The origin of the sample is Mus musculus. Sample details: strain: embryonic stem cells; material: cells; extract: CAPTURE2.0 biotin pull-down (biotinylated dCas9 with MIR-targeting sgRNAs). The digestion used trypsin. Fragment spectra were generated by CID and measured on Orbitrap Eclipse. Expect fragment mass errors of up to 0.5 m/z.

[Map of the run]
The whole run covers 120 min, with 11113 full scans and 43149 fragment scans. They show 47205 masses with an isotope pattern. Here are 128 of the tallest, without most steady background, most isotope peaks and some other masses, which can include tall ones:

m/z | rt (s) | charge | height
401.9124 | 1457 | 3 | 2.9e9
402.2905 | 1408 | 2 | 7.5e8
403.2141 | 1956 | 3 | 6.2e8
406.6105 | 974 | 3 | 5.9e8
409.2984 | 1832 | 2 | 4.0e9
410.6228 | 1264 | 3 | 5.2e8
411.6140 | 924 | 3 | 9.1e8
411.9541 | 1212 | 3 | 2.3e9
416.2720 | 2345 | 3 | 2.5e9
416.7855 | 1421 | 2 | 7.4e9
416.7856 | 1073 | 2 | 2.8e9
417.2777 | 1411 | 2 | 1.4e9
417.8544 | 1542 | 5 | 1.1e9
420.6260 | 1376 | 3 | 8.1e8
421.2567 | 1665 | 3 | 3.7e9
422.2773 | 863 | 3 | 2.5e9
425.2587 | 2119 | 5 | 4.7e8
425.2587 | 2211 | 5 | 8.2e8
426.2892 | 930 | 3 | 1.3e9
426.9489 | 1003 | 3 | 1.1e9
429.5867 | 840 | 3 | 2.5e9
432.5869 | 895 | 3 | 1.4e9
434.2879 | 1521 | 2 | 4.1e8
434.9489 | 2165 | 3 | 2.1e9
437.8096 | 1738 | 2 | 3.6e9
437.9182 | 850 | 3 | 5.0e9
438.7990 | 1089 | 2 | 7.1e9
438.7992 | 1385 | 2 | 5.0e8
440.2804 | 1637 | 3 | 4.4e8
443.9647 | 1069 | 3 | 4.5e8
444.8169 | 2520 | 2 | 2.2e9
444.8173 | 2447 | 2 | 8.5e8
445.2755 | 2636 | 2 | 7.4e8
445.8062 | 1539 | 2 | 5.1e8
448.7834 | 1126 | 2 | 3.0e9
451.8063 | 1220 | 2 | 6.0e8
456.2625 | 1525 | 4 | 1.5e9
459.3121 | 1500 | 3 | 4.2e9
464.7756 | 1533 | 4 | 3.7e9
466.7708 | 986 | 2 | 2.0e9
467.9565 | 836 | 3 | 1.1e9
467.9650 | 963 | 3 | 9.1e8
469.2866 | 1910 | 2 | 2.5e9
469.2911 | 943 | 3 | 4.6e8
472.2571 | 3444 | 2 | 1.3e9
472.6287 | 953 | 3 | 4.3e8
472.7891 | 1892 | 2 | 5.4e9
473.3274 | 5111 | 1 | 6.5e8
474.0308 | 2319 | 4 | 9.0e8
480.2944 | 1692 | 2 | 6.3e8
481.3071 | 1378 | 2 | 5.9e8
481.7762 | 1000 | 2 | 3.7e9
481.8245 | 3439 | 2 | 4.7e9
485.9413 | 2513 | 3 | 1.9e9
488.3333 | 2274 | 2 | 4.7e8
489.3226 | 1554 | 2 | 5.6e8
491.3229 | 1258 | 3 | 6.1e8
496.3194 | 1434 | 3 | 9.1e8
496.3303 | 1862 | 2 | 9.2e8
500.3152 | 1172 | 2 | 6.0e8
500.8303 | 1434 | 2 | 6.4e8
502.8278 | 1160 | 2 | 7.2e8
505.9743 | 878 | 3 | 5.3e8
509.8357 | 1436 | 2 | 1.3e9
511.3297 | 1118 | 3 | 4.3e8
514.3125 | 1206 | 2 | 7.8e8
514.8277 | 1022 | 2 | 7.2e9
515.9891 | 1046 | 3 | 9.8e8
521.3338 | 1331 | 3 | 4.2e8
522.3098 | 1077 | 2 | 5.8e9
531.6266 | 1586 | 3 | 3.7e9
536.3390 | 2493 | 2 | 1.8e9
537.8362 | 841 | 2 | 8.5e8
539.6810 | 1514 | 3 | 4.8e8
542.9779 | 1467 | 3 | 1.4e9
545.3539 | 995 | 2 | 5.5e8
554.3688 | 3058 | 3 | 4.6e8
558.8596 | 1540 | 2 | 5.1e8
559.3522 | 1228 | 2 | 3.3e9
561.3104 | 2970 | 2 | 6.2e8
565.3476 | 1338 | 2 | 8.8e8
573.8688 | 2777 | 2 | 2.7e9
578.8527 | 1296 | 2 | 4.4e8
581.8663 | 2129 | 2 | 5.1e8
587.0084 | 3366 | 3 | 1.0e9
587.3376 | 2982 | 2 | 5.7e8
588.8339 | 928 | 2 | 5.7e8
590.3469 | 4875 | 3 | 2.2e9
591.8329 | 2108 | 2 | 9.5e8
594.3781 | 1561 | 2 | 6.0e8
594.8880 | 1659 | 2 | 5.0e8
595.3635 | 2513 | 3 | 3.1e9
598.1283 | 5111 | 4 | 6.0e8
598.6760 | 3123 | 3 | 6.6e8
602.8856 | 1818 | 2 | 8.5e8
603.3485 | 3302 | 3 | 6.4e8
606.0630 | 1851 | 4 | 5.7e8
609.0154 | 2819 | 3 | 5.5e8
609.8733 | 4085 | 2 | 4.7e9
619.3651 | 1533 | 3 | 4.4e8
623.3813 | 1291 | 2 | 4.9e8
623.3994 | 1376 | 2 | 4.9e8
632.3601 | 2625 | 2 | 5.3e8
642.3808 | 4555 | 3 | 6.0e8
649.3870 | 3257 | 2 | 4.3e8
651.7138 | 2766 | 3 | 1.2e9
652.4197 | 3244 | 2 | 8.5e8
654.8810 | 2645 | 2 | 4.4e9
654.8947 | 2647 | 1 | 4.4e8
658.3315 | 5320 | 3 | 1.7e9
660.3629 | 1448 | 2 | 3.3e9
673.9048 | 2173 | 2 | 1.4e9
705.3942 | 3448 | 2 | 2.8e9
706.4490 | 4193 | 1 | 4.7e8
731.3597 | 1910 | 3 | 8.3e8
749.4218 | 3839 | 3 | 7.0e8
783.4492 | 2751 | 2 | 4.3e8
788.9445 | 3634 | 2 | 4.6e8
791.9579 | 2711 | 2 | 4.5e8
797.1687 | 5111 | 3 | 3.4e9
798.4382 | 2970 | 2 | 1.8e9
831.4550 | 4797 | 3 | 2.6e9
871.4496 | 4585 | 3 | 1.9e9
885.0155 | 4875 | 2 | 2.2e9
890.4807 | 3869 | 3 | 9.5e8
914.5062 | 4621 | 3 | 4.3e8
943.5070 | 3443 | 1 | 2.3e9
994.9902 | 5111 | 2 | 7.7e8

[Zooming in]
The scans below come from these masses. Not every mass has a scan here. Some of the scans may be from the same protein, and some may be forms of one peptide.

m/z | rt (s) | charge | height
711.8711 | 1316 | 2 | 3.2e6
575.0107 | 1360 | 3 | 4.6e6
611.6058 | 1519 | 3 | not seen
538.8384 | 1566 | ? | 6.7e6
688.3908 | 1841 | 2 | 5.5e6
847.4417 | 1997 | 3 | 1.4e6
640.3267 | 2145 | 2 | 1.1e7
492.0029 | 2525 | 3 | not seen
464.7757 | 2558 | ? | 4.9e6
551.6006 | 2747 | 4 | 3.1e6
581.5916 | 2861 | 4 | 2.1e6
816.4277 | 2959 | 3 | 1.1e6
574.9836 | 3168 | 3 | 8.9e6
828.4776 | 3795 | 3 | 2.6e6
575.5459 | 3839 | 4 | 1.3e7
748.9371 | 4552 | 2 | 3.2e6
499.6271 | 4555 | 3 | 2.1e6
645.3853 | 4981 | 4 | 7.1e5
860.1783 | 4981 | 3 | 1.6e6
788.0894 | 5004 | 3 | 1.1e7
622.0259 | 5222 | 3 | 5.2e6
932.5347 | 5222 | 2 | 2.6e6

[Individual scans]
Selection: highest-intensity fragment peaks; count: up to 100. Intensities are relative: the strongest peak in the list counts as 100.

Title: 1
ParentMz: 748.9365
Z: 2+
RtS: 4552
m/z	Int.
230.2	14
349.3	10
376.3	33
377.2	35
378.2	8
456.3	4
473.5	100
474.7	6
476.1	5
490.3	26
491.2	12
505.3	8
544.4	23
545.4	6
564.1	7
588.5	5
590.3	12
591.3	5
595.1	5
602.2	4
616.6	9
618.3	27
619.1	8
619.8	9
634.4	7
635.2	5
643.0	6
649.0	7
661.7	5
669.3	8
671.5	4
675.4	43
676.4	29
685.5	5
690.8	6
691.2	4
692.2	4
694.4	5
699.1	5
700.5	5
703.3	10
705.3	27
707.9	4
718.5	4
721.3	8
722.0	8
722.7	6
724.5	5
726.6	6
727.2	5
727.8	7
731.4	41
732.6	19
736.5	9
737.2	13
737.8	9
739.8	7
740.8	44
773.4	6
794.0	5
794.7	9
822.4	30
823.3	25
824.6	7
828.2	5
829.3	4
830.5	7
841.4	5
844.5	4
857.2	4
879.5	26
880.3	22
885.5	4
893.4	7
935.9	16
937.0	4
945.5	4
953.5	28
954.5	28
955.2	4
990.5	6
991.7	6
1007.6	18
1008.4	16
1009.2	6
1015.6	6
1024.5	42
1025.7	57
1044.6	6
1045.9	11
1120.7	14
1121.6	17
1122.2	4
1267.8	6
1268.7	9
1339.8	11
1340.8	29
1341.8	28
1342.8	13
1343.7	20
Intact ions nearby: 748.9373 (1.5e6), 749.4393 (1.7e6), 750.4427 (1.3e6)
Ion assignments:
376.3,y1
473.5,y2
544.4,y3
675.4,y4
879.5,y6
1007.6,y7
1120.7,y8
377.2,b1
490.3,b2
618.3,b3
953.5,b6
1024.5,b7
1121.6,b8
456.3,y2-NH3
990.5,y7-NH3
349.3,a1
590.3,a3
822.4,y5 or b5
740.8,precursor-NH3 2+
378.2,b1 iso1
545.4,y3 iso1
619.1,b3 iso1
Best match: (+229.16)-FLQGFMAPK(+229.16)
ID confidence: confident, 99%

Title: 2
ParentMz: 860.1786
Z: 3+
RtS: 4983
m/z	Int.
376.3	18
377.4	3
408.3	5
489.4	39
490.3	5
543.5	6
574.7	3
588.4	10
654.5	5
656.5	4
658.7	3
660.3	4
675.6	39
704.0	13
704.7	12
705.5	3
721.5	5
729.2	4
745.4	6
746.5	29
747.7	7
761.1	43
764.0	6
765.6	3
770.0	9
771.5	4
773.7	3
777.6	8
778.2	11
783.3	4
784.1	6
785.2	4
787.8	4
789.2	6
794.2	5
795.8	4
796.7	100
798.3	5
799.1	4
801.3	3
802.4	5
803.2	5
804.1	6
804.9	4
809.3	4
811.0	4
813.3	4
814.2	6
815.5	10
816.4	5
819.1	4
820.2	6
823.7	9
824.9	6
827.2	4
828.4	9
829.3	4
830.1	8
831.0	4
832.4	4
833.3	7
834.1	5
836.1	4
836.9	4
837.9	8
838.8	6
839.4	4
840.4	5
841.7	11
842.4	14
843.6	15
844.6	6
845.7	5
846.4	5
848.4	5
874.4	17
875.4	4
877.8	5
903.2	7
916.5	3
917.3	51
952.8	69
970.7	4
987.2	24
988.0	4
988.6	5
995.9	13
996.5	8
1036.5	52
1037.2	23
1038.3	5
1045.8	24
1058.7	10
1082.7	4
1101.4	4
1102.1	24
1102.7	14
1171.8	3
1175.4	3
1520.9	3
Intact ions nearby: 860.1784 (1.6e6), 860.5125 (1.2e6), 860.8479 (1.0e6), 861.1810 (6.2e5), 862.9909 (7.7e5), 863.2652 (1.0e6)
Ion assignments:
376.3,y1
489.4,y2
588.4,y3
675.6,y4
746.5,y5
1058.7,y8
1171.8,y9
815.5,b3
704.7,b8 2+
1520.9,b9
761.1,b9 2+
796.7,b10 2+
917.3,b12 2+
952.8,b13 2+
995.9,b14 2+
1045.8,b15 2+
1102.1,b16 2+
987.2,b14-H2O 2+
1036.5,b15-H2O 2+
874.4,y6 or y14-NH3 2+
377.4,y1 iso1
490.3,y2 iso1
747.7,y5 iso1
816.4,b3 iso1
Best match: (+229.16)-LK(+229.16)DFGEC(+57.02)VIALQASVIK(+229.16)
ID confidence: confident, 99%

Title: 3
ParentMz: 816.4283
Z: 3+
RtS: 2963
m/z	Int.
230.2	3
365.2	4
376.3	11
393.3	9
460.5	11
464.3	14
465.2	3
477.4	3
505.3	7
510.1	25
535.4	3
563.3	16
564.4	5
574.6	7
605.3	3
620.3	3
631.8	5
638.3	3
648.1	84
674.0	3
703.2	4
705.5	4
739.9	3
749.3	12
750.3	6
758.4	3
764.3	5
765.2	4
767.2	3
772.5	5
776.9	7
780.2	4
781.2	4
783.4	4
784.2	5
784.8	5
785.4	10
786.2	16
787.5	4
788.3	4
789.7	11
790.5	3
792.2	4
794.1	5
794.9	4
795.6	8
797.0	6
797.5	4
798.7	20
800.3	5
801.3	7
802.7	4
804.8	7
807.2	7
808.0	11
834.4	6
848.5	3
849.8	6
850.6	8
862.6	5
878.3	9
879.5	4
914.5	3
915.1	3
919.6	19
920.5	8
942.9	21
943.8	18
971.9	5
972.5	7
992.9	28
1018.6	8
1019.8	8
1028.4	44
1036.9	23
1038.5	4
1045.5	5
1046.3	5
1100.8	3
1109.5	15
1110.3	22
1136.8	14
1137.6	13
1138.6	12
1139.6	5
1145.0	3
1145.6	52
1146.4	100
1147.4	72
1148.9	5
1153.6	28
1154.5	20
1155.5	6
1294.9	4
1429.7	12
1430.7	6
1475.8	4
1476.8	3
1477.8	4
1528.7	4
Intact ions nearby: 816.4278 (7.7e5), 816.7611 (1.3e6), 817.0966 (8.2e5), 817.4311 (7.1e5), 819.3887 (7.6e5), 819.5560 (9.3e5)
Ion assignments:
376.3,y1
505.3,y2
862.6,y3
919.6,y4
460.5,y4 2+
1018.6,y5
510.1,y5 2+
1294.9,y7
648.1,y7 2+
705.5,y8 2+
785.4,y9 2+
914.5,y11 2+
942.9,y12 2+
992.9,y13 2+
1028.4,y14 2+
393.3,b1
464.3,b2
563.3,b3
620.3,b4
749.3,b5
878.3,b6
1038.5,b7
1153.6,b8
1429.7,b10
1528.7,b11
971.9,b13 2+
1036.9,b14 2+
365.2,a1
535.4,a3
465.2,b2 iso1
564.4,b3 iso1
750.3,b5 iso1
920.5,y4 iso1
1154.5,b8 iso1
1430.7,b10 iso1
Best match: (+229.16)-YAVGEEC(+57.02)DFEVGK(+229.16)EK(+229.16)
ID confidence: confident, 99%

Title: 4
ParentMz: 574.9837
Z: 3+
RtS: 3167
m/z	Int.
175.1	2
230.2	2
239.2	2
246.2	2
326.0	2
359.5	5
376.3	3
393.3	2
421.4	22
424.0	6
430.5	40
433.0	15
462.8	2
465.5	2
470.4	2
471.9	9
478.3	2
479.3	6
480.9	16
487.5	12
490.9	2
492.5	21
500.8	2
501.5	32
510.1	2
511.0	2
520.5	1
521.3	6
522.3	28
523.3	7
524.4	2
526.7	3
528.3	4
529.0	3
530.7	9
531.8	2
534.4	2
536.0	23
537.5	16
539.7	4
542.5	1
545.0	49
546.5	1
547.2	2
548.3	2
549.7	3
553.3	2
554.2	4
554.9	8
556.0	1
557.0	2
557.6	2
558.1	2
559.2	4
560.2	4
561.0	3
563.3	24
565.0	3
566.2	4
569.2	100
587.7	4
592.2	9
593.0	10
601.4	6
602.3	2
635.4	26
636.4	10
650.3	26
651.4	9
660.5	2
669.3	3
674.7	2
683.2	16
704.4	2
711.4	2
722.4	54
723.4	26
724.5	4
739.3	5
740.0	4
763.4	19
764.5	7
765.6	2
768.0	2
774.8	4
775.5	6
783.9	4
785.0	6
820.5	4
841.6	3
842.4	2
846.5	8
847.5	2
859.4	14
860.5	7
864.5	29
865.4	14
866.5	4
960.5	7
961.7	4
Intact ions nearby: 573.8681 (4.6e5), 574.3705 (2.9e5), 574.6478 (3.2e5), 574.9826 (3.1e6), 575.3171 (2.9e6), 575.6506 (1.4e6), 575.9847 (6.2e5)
Ion assignments:
522.3,y4
635.4,y5
722.4,y6
859.4,y7
430.5,y7 2+
960.5,y8
480.9,y8 2+
537.5,y9 2+
521.3,b2
650.3,b3
763.4,b4
864.5,b5
501.5,b6 2+
545.0,b7 2+
601.4,b8 2+
683.2,b9 2+
421.4,y7-H2O 2+
471.9,y8-H2O 2+
846.5,b5-H2O
536.0,b7-H2O 2+
569.2,precursor-H2O 3+
523.3,y4 iso1
636.4,y5 iso1
651.4,b3 iso1
723.4,y6 iso1
764.5,b4 iso1
847.5,b5-H2O iso1
860.5,y7 iso1
865.4,b5 iso1
Best match: (+229.16)-YQEITHSIYLAR
ID confidence: confident, 99%

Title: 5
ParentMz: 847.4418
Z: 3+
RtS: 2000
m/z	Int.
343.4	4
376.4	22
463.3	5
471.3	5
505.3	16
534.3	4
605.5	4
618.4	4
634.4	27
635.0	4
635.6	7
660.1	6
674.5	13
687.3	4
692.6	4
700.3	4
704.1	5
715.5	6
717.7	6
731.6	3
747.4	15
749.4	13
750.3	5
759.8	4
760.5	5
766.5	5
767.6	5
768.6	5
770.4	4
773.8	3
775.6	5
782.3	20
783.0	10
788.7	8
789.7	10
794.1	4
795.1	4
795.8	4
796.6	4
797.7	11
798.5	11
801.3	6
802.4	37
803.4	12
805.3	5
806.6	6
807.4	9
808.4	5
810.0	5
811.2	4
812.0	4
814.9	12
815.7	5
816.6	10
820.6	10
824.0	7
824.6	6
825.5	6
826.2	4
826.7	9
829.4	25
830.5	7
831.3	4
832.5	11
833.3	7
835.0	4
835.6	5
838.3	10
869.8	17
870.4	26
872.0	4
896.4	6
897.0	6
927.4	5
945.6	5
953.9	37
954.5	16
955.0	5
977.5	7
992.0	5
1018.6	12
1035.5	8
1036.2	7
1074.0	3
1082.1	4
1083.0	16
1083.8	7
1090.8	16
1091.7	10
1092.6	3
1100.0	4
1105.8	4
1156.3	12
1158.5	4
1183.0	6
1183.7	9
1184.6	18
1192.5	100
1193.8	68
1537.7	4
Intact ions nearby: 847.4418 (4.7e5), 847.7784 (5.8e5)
Ion assignments:
376.4,y1
505.3,y2
634.4,y3
749.4,y4
977.5,y6
1193.8,y8
826.7,y10 2+
870.4,y11 2+
992.0,y13 2+
343.4,b1
471.3,b2
687.3,b4
802.4,b5
674.5,b8 2+
782.3,b10 2+
953.9,b13 2+
1018.6,b14 2+
1083.0,b15 2+
750.3,y4 iso1
803.4,b5 iso1
Best match: (+229.16)-LQSEDSTK(+229.16)SEEVDEEK(+229.16)
ID confidence: confident, 99%

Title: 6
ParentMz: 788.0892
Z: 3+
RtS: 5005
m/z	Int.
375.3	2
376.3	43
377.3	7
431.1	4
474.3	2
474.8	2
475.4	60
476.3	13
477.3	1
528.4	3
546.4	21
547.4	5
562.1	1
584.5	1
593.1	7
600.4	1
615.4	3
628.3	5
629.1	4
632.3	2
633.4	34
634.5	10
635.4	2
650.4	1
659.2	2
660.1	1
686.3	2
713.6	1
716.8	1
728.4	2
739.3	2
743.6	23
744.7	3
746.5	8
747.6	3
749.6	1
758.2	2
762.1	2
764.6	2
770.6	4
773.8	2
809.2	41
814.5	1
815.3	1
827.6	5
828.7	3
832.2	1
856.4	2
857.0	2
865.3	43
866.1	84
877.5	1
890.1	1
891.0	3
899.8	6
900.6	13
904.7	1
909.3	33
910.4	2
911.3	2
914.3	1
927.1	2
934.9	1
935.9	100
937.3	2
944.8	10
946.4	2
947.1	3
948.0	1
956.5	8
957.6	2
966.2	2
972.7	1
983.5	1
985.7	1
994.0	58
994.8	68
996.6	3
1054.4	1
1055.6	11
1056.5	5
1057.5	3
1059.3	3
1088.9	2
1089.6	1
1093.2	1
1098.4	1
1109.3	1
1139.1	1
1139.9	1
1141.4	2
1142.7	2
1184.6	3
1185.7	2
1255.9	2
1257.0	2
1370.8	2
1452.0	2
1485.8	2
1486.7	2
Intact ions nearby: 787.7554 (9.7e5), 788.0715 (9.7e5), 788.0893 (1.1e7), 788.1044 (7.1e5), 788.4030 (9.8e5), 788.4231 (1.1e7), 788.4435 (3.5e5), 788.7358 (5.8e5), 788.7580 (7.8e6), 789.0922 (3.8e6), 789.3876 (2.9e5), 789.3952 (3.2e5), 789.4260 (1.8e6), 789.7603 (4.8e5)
Ion assignments:
376.3,y1
475.4,y2
546.4,y3
633.4,y4
746.5,y5
728.4,b4
827.6,b5
956.5,b6
1055.6,b7
1184.6,b8
593.1,b8 2+
628.3,b9 2+
1485.8,b11
743.6,b11 2+
809.2,b12 2+
865.3,b13 2+
909.3,b14 2+
944.8,b15 2+
994.0,b16 2+
615.4,y4-H2O
377.3,y1 iso1
476.3,y2 iso1
547.4,y3 iso1
634.5,y4 iso1
747.6,y5 iso1
828.7,b5 iso1
957.6,b6 iso1
1056.5,b7 iso1
1185.7,b8 iso1
1486.7,b11 iso1
Best match: (+229.16)-IEQQVEVEADDMISAVK(+229.16)
ID confidence: confident, 99%

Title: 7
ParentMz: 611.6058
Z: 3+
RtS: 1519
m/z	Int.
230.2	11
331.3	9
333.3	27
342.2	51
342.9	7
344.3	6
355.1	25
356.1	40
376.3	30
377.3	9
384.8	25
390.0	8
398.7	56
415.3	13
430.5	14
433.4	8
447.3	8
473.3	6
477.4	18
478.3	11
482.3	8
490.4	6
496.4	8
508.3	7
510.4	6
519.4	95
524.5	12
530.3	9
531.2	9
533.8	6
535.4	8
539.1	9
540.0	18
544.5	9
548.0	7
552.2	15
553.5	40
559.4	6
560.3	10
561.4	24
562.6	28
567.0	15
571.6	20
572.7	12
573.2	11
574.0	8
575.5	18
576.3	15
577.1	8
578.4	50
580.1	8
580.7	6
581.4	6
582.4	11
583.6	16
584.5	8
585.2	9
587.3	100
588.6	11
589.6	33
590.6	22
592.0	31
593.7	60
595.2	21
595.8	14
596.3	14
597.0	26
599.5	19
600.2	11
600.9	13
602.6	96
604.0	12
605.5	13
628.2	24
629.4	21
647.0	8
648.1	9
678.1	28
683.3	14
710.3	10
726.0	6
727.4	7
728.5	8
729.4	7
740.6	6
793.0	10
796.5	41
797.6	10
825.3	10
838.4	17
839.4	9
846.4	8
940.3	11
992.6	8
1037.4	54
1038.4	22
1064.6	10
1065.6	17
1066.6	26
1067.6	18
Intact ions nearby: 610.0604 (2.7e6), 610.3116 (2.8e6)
Ion assignments:
595.2,y4
710.3,y5
825.3,y6
940.3,y7
1037.4,y8
519.4,y8 2+
482.3,b2
683.3,b4
342.2,b4 2+
796.5,b5
398.7,b5 2+
447.3,b6 2+
562.6,b8 2+
797.6,b5 iso1
1038.4,y8 iso1
Best match: (+229.16)-DHSNLPDDDYC(+57.02)PR
ID confidence: confident, 99%

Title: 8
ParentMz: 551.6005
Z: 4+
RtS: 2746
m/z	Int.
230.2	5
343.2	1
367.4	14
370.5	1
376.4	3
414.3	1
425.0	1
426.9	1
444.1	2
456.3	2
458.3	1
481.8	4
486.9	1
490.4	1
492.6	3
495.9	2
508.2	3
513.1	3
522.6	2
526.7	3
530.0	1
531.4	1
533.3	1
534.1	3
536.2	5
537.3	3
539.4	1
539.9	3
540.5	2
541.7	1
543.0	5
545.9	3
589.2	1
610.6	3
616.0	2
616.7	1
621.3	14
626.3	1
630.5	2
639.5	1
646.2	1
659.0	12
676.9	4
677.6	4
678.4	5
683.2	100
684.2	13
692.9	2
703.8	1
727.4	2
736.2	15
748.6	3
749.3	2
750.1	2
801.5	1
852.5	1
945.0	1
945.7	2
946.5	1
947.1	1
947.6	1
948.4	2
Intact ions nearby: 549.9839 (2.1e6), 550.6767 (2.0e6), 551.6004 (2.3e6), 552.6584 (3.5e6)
Ion assignments:
376.4,y1
367.4,y2 2+
481.8,y4 2+
492.6,b5 2+
678.4,b8 2+
736.2,b9 2+
621.3,b7 2+ or y10 3+
Best match: (+229.16)-LAVLK(+229.16)EENDK(+229.16)K(+229.16)
ID confidence: confident, 99%

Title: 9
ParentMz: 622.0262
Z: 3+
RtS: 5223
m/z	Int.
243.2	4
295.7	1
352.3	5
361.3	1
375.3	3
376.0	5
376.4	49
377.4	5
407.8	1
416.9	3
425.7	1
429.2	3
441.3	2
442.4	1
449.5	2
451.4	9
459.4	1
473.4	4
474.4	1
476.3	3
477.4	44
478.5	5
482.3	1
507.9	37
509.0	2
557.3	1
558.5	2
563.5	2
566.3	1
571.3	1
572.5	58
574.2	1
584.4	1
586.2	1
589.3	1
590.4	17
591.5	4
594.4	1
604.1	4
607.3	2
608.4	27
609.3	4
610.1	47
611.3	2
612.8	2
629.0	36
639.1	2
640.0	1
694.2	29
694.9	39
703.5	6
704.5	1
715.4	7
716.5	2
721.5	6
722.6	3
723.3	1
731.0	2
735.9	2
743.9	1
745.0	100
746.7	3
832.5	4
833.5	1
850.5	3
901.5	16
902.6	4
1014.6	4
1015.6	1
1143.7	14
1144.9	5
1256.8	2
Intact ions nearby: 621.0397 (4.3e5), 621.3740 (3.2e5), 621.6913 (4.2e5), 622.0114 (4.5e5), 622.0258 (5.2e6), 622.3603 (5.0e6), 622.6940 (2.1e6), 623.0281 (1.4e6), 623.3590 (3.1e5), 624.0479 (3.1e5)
Ion assignments:
376.4,y1
477.4,y2
608.4,y3
721.5,y4
850.5,y5
715.4,b5
901.5,b6
451.4,b6 2+
1014.6,b7
507.9,b7 2+
1143.7,b8
572.5,b8 2+
1256.8,b9
629.0,b9 2+
694.9,b10 2+
745.0,b11 2+
590.4,y3-H2O
832.5,y5-H2O
473.4,y6-H2O 2+
735.9,b11-H2O 2+
377.4,y1 iso1
478.5,y2 iso1
591.5,y3-H2O iso1
609.3,y3 iso1
716.5,b5 iso1
722.6,y4 iso1
833.5,y5-H2O iso1
902.6,b6 iso1
1015.6,b7 iso1
1144.9,b8 iso1
Best match: (+229.16)-LVDSAWLEIMTK(+229.16)
ID confidence: confident, 99%

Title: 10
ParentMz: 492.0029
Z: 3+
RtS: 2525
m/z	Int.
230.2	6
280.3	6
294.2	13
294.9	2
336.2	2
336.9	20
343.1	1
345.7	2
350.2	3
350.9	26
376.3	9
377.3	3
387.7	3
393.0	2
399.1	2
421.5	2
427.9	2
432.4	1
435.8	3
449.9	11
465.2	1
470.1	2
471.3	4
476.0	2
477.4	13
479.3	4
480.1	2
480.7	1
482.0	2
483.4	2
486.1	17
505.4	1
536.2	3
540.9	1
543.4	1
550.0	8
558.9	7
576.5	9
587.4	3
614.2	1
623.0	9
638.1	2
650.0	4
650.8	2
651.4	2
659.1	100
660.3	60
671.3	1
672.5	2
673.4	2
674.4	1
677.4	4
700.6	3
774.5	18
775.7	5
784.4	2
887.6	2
Ion assignments:
376.3,y1
576.5,y3
677.4,y4
774.5,y5
387.7,y5 2+
887.6,y6
587.4,b1
294.2,b1 2+
700.6,b2
350.9,b2 2+
449.9,b4 2+
550.0,b6 2+
471.3,y2-H2O
486.1,precursor-H2O 3+
377.3,y1 iso1
775.7,y5 iso1
Best match: (+229.16)-K(+229.16)LPTSLK(+229.16)
ID confidence: fairly confident, 95%

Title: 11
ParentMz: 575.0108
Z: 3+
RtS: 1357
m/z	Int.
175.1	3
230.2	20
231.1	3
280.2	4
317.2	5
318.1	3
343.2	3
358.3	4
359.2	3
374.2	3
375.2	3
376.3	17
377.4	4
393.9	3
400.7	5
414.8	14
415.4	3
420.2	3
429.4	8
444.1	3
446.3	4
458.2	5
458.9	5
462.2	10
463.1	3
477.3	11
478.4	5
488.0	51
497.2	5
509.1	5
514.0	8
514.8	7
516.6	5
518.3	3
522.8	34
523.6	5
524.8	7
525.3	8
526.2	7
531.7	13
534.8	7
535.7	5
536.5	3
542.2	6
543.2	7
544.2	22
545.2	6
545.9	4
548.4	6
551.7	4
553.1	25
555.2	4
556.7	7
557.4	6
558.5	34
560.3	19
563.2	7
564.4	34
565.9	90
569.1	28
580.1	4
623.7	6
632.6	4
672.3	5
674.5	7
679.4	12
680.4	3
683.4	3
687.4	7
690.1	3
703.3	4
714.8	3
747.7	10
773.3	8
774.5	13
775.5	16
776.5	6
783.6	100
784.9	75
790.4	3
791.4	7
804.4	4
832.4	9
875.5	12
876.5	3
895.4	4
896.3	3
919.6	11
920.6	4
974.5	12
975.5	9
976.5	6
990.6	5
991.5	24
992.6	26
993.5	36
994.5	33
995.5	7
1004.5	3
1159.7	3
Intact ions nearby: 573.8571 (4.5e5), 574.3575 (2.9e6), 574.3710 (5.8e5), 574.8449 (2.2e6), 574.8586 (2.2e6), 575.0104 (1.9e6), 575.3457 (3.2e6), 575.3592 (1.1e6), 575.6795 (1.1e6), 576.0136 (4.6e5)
Ion assignments:
376.3,y1
477.3,y2
564.4,y3
679.4,y4
895.4,y6
414.8,b3 2+
522.8,b5 2+
1159.7,b6
377.4,y1 iso1
478.4,y2 iso1
680.4,y4 iso1
896.3,y6 iso1
Best match: (+229.16)-K(+229.16)LQSEDSTK(+229.16)
ID confidence: confident, 99%

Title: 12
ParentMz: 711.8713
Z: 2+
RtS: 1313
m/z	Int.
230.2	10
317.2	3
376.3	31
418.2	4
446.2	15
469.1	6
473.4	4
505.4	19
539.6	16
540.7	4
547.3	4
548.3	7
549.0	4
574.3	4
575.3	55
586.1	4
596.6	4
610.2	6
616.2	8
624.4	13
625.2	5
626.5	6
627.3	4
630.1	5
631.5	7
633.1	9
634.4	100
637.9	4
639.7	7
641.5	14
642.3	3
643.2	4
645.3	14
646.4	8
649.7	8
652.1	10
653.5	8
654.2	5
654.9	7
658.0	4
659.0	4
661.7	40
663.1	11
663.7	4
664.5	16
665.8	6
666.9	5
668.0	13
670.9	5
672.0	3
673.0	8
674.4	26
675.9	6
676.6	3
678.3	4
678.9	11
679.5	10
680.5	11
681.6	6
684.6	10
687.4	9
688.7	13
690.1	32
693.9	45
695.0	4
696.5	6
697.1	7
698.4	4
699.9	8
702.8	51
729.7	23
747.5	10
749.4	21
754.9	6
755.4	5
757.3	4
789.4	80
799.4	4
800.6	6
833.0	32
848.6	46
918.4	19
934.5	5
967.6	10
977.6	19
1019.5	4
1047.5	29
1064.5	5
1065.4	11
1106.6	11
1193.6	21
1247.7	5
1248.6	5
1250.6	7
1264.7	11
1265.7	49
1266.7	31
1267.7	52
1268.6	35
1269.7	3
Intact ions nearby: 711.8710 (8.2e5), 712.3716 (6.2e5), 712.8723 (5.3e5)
Against scan 5, the neutral mass is about 1117.58 Da lighter. Shared peaks include that scan's y1, y2, y3, y4 and y6.
Ion assignments:
376.3,y1
505.4,y2
634.4,y3
749.4,y4
848.6,y5
977.6,y6
1106.6,y7
317.2,b1
446.2,b2
575.3,b3
674.4,b4
789.4,b5
918.4,b6
1047.5,b7
418.2,a2
547.3,a3
1019.5,a7
702.8,precursor-H2O 2+
Best match: (+229.16)-SEEVDEEK(+229.16)
ID confidence: confident, 99%

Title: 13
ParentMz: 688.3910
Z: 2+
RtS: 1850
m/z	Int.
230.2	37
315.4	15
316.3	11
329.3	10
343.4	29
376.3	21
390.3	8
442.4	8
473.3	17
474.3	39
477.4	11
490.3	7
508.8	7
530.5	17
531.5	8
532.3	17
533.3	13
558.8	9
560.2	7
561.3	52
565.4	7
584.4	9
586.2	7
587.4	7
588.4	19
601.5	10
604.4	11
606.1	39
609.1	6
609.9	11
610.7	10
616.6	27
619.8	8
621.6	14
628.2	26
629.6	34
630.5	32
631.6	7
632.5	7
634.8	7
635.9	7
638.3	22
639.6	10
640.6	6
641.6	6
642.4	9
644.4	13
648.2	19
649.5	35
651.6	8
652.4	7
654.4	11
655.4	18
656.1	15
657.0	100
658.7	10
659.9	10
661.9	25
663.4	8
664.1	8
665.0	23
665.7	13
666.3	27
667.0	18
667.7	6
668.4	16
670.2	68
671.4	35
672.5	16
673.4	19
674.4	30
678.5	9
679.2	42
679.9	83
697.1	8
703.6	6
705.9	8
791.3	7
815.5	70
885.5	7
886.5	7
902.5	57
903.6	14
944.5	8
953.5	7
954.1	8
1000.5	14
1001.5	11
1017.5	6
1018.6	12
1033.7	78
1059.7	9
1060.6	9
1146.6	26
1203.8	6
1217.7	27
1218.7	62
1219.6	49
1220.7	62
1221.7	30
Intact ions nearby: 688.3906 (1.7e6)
Ion assignments:
376.3,y1
490.3,y2
604.4,y3
815.5,y5
902.5,y6
1033.7,y7
343.4,b1
474.3,b2
561.3,b3
886.5,b6
1000.5,b7
473.3,y2-NH3
885.5,y6-NH3
315.4,a1
679.2,precursor-H2O 2+
903.6,y6 iso1
1001.5,b7 iso1
Best match: (+229.16)-IMSPNNNK(+229.16)
ID confidence: confident, 98%

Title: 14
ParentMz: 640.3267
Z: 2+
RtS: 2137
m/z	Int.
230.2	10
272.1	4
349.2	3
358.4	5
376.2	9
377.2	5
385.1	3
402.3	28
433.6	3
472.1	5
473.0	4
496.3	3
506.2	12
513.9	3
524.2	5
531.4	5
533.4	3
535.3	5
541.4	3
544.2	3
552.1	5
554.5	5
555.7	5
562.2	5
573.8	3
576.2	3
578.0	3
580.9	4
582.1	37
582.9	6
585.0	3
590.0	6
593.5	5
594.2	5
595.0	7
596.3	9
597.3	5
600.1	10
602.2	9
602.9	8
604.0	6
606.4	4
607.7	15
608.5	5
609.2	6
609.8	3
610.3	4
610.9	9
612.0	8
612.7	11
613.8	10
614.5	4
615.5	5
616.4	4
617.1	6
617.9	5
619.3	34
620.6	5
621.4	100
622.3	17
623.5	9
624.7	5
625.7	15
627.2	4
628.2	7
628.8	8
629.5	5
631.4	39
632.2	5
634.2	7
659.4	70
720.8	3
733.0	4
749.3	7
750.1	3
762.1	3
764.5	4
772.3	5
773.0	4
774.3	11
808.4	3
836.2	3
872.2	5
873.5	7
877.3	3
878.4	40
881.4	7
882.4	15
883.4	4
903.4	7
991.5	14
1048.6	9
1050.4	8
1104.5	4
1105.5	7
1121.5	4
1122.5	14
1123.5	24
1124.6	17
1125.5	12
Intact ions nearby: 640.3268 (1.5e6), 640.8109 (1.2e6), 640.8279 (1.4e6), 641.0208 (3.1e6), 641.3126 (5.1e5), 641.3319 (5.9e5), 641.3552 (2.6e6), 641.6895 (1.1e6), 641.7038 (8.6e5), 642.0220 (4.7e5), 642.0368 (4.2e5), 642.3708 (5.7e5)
Ion assignments:
402.3,y4
659.4,y6
774.3,y7
903.4,y8
506.2,b2
621.4,b3
749.3,b4
878.4,b5
991.5,b6
1048.6,b7
1105.5,b8
272.1,y3-NH3
349.2,a1
631.4,precursor-H2O 2+
622.3,b3 iso1
750.1,b4 iso1
Best match: (+229.16)-FEDQELGGR
ID confidence: confident, 99%

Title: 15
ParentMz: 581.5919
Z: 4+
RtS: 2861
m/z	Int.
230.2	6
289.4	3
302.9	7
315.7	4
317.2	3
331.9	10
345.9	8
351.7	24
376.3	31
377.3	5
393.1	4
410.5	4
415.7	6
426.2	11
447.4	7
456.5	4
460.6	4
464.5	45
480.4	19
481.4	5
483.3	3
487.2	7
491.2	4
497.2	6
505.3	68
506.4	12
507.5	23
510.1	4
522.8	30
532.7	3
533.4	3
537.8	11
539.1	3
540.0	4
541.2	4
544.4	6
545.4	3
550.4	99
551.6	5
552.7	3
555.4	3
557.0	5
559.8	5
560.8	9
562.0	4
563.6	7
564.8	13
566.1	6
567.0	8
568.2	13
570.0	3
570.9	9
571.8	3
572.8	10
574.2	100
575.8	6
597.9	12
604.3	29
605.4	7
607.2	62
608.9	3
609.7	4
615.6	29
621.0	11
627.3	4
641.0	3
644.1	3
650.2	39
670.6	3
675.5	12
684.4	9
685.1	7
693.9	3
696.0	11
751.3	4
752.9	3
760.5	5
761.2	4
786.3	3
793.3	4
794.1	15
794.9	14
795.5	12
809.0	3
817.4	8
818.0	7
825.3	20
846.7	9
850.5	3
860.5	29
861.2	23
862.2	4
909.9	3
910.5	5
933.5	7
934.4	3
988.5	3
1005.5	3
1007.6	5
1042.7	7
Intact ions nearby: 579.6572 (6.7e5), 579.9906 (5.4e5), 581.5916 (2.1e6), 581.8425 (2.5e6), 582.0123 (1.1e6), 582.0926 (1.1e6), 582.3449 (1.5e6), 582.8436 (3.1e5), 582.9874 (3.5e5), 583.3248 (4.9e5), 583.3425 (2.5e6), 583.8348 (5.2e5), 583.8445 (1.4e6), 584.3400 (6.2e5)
Ion assignments:
376.3,y1
505.3,y2
604.3,y3
675.5,y4
933.5,y6
615.6,y12 3+
480.4,b2
345.9,b4 2+
426.2,b7 3+
696.0,b8 2+
464.5,b8 3+
760.5,b9 2+
507.5,b9 3+
825.3,b10 2+
550.4,b10 3+
860.5,b11 2+
607.2,b12 3+
650.2,b13 3+
574.2,y8 2+ or b11 3+
377.3,y1 iso1
481.4,b2 iso1
506.4,y2 iso1
605.4,y3 iso1
934.4,y6 iso1
Best match: (+229.16)-IHPLEK(+229.16)VDEEAVEK(+229.16)
ID confidence: confident, 99%

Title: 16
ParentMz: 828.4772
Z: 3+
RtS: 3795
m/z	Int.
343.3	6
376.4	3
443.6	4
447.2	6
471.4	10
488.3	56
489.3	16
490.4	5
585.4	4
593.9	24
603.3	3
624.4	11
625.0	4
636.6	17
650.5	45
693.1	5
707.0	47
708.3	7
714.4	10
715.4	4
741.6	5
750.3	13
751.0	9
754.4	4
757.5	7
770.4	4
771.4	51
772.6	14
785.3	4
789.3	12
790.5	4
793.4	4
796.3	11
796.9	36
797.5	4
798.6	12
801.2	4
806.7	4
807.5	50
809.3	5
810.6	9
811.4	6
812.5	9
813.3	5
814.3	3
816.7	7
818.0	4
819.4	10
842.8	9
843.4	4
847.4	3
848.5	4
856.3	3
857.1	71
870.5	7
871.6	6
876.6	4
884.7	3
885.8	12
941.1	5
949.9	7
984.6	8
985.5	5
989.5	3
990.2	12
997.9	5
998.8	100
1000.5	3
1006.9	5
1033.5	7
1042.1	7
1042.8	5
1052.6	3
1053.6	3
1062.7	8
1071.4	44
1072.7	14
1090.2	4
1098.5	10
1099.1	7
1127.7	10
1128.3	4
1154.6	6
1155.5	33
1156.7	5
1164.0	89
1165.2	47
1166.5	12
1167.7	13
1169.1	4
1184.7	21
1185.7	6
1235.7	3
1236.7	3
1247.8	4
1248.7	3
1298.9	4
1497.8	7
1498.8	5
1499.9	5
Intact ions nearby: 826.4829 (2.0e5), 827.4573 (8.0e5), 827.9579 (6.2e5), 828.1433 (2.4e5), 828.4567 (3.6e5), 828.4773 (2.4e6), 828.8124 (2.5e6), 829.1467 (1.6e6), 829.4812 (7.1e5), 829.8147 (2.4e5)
Ion assignments:
488.3,y4
603.3,y5
771.4,y7
870.5,y8
984.6,y9
1184.7,y11
885.8,y14 2+
343.3,b1
471.4,b2
714.4,b4
593.9,b6 2+
650.5,b7 2+
707.0,b8 2+
750.3,b9 2+
807.5,b10 2+
857.1,b11 2+
998.8,b14 2+
1042.1,b15 2+
1098.5,b16 2+
1155.5,b17 2+
754.4,y7-NH3
1166.5,y11-H2O
1167.7,y11-NH3
812.5,b5-NH3
798.6,b10-H2O 2+
1071.4,y10 or y17 2+
489.3,y4 iso1
715.4,b4 iso1
772.6,y7 iso1
985.5,y9 iso1
1185.7,y11 iso1
Best match: (+229.16)-LQNEDK(+229.16)IISNVPADSLIR
ID confidence: confident, 99%

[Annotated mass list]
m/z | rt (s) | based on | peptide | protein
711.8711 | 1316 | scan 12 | (+229.16)-SEEVDEEK(+229.16) | Baz1b
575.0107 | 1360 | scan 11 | (+229.16)-K(+229.16)LQSEDSTK(+229.16) | Baz1b
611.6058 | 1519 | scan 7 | (+229.16)-DHSNLPDDDYC(+57.02)PR | Baz1b
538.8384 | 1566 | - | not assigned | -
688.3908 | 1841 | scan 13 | (+229.16)-IMSPNNNK(+229.16) | Baz1b
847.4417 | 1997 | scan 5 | (+229.16)-LQSEDSTK(+229.16)SEEVDEEK(+229.16) | Baz1b
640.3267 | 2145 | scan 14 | (+229.16)-FEDQELGGR | Baz1b
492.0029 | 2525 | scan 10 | (+229.16)-K(+229.16)LPTSLK(+229.16) | Baz1b
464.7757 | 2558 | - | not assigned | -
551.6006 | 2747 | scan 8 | (+229.16)-LAVLK(+229.16)EENDK(+229.16)K(+229.16) | Baz1b
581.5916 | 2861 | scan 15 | (+229.16)-IHPLEK(+229.16)VDEEAVEK(+229.16) | Baz1b
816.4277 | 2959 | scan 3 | (+229.16)-YAVGEEC(+57.02)DFEVGK(+229.16)EK(+229.16) | Baz1b
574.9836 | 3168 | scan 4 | (+229.16)-YQEITHSIYLAR | Baz1b
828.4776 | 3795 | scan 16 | (+229.16)-LQNEDK(+229.16)IISNVPADSLIR | Baz1b
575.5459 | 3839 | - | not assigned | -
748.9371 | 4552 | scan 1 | (+229.16)-FLQGFMAPK(+229.16) | Baz1b
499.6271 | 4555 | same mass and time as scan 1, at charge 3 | (+229.16)-FLQGFMAPK(+229.16) | Baz1b
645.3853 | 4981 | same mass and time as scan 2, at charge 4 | (+229.16)-LK(+229.16)DFGEC(+57.02)VIALQASVIK(+229.16) | Baz1b
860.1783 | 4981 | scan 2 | (+229.16)-LK(+229.16)DFGEC(+57.02)VIALQASVIK(+229.16) | Baz1b
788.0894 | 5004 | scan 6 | (+229.16)-IEQQVEVEADDMISAVK(+229.16) | Baz1b
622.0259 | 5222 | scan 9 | (+229.16)-LVDSAWLEIMTK(+229.16) | Baz1b
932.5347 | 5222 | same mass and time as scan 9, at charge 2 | (+229.16)-LVDSAWLEIMTK(+229.16) | Baz1b

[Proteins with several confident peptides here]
- Scans 1, 2, 3, 4, 5, 6, 7, 8, 9, 10, 11, 12, 13, 14, 15 and 16: 16 peptides of Tyrosine-protein kinase BAZ1B (Baz1b, Q9Z277). These scans cover residues 102-128, 137-150, 200-206, 226-243, 372-379, 581-589, 782-792, 828-844, 944-956, 1025-1036, 1090-1106, 1108-1116 and 1121-1137 of its 1479 residues.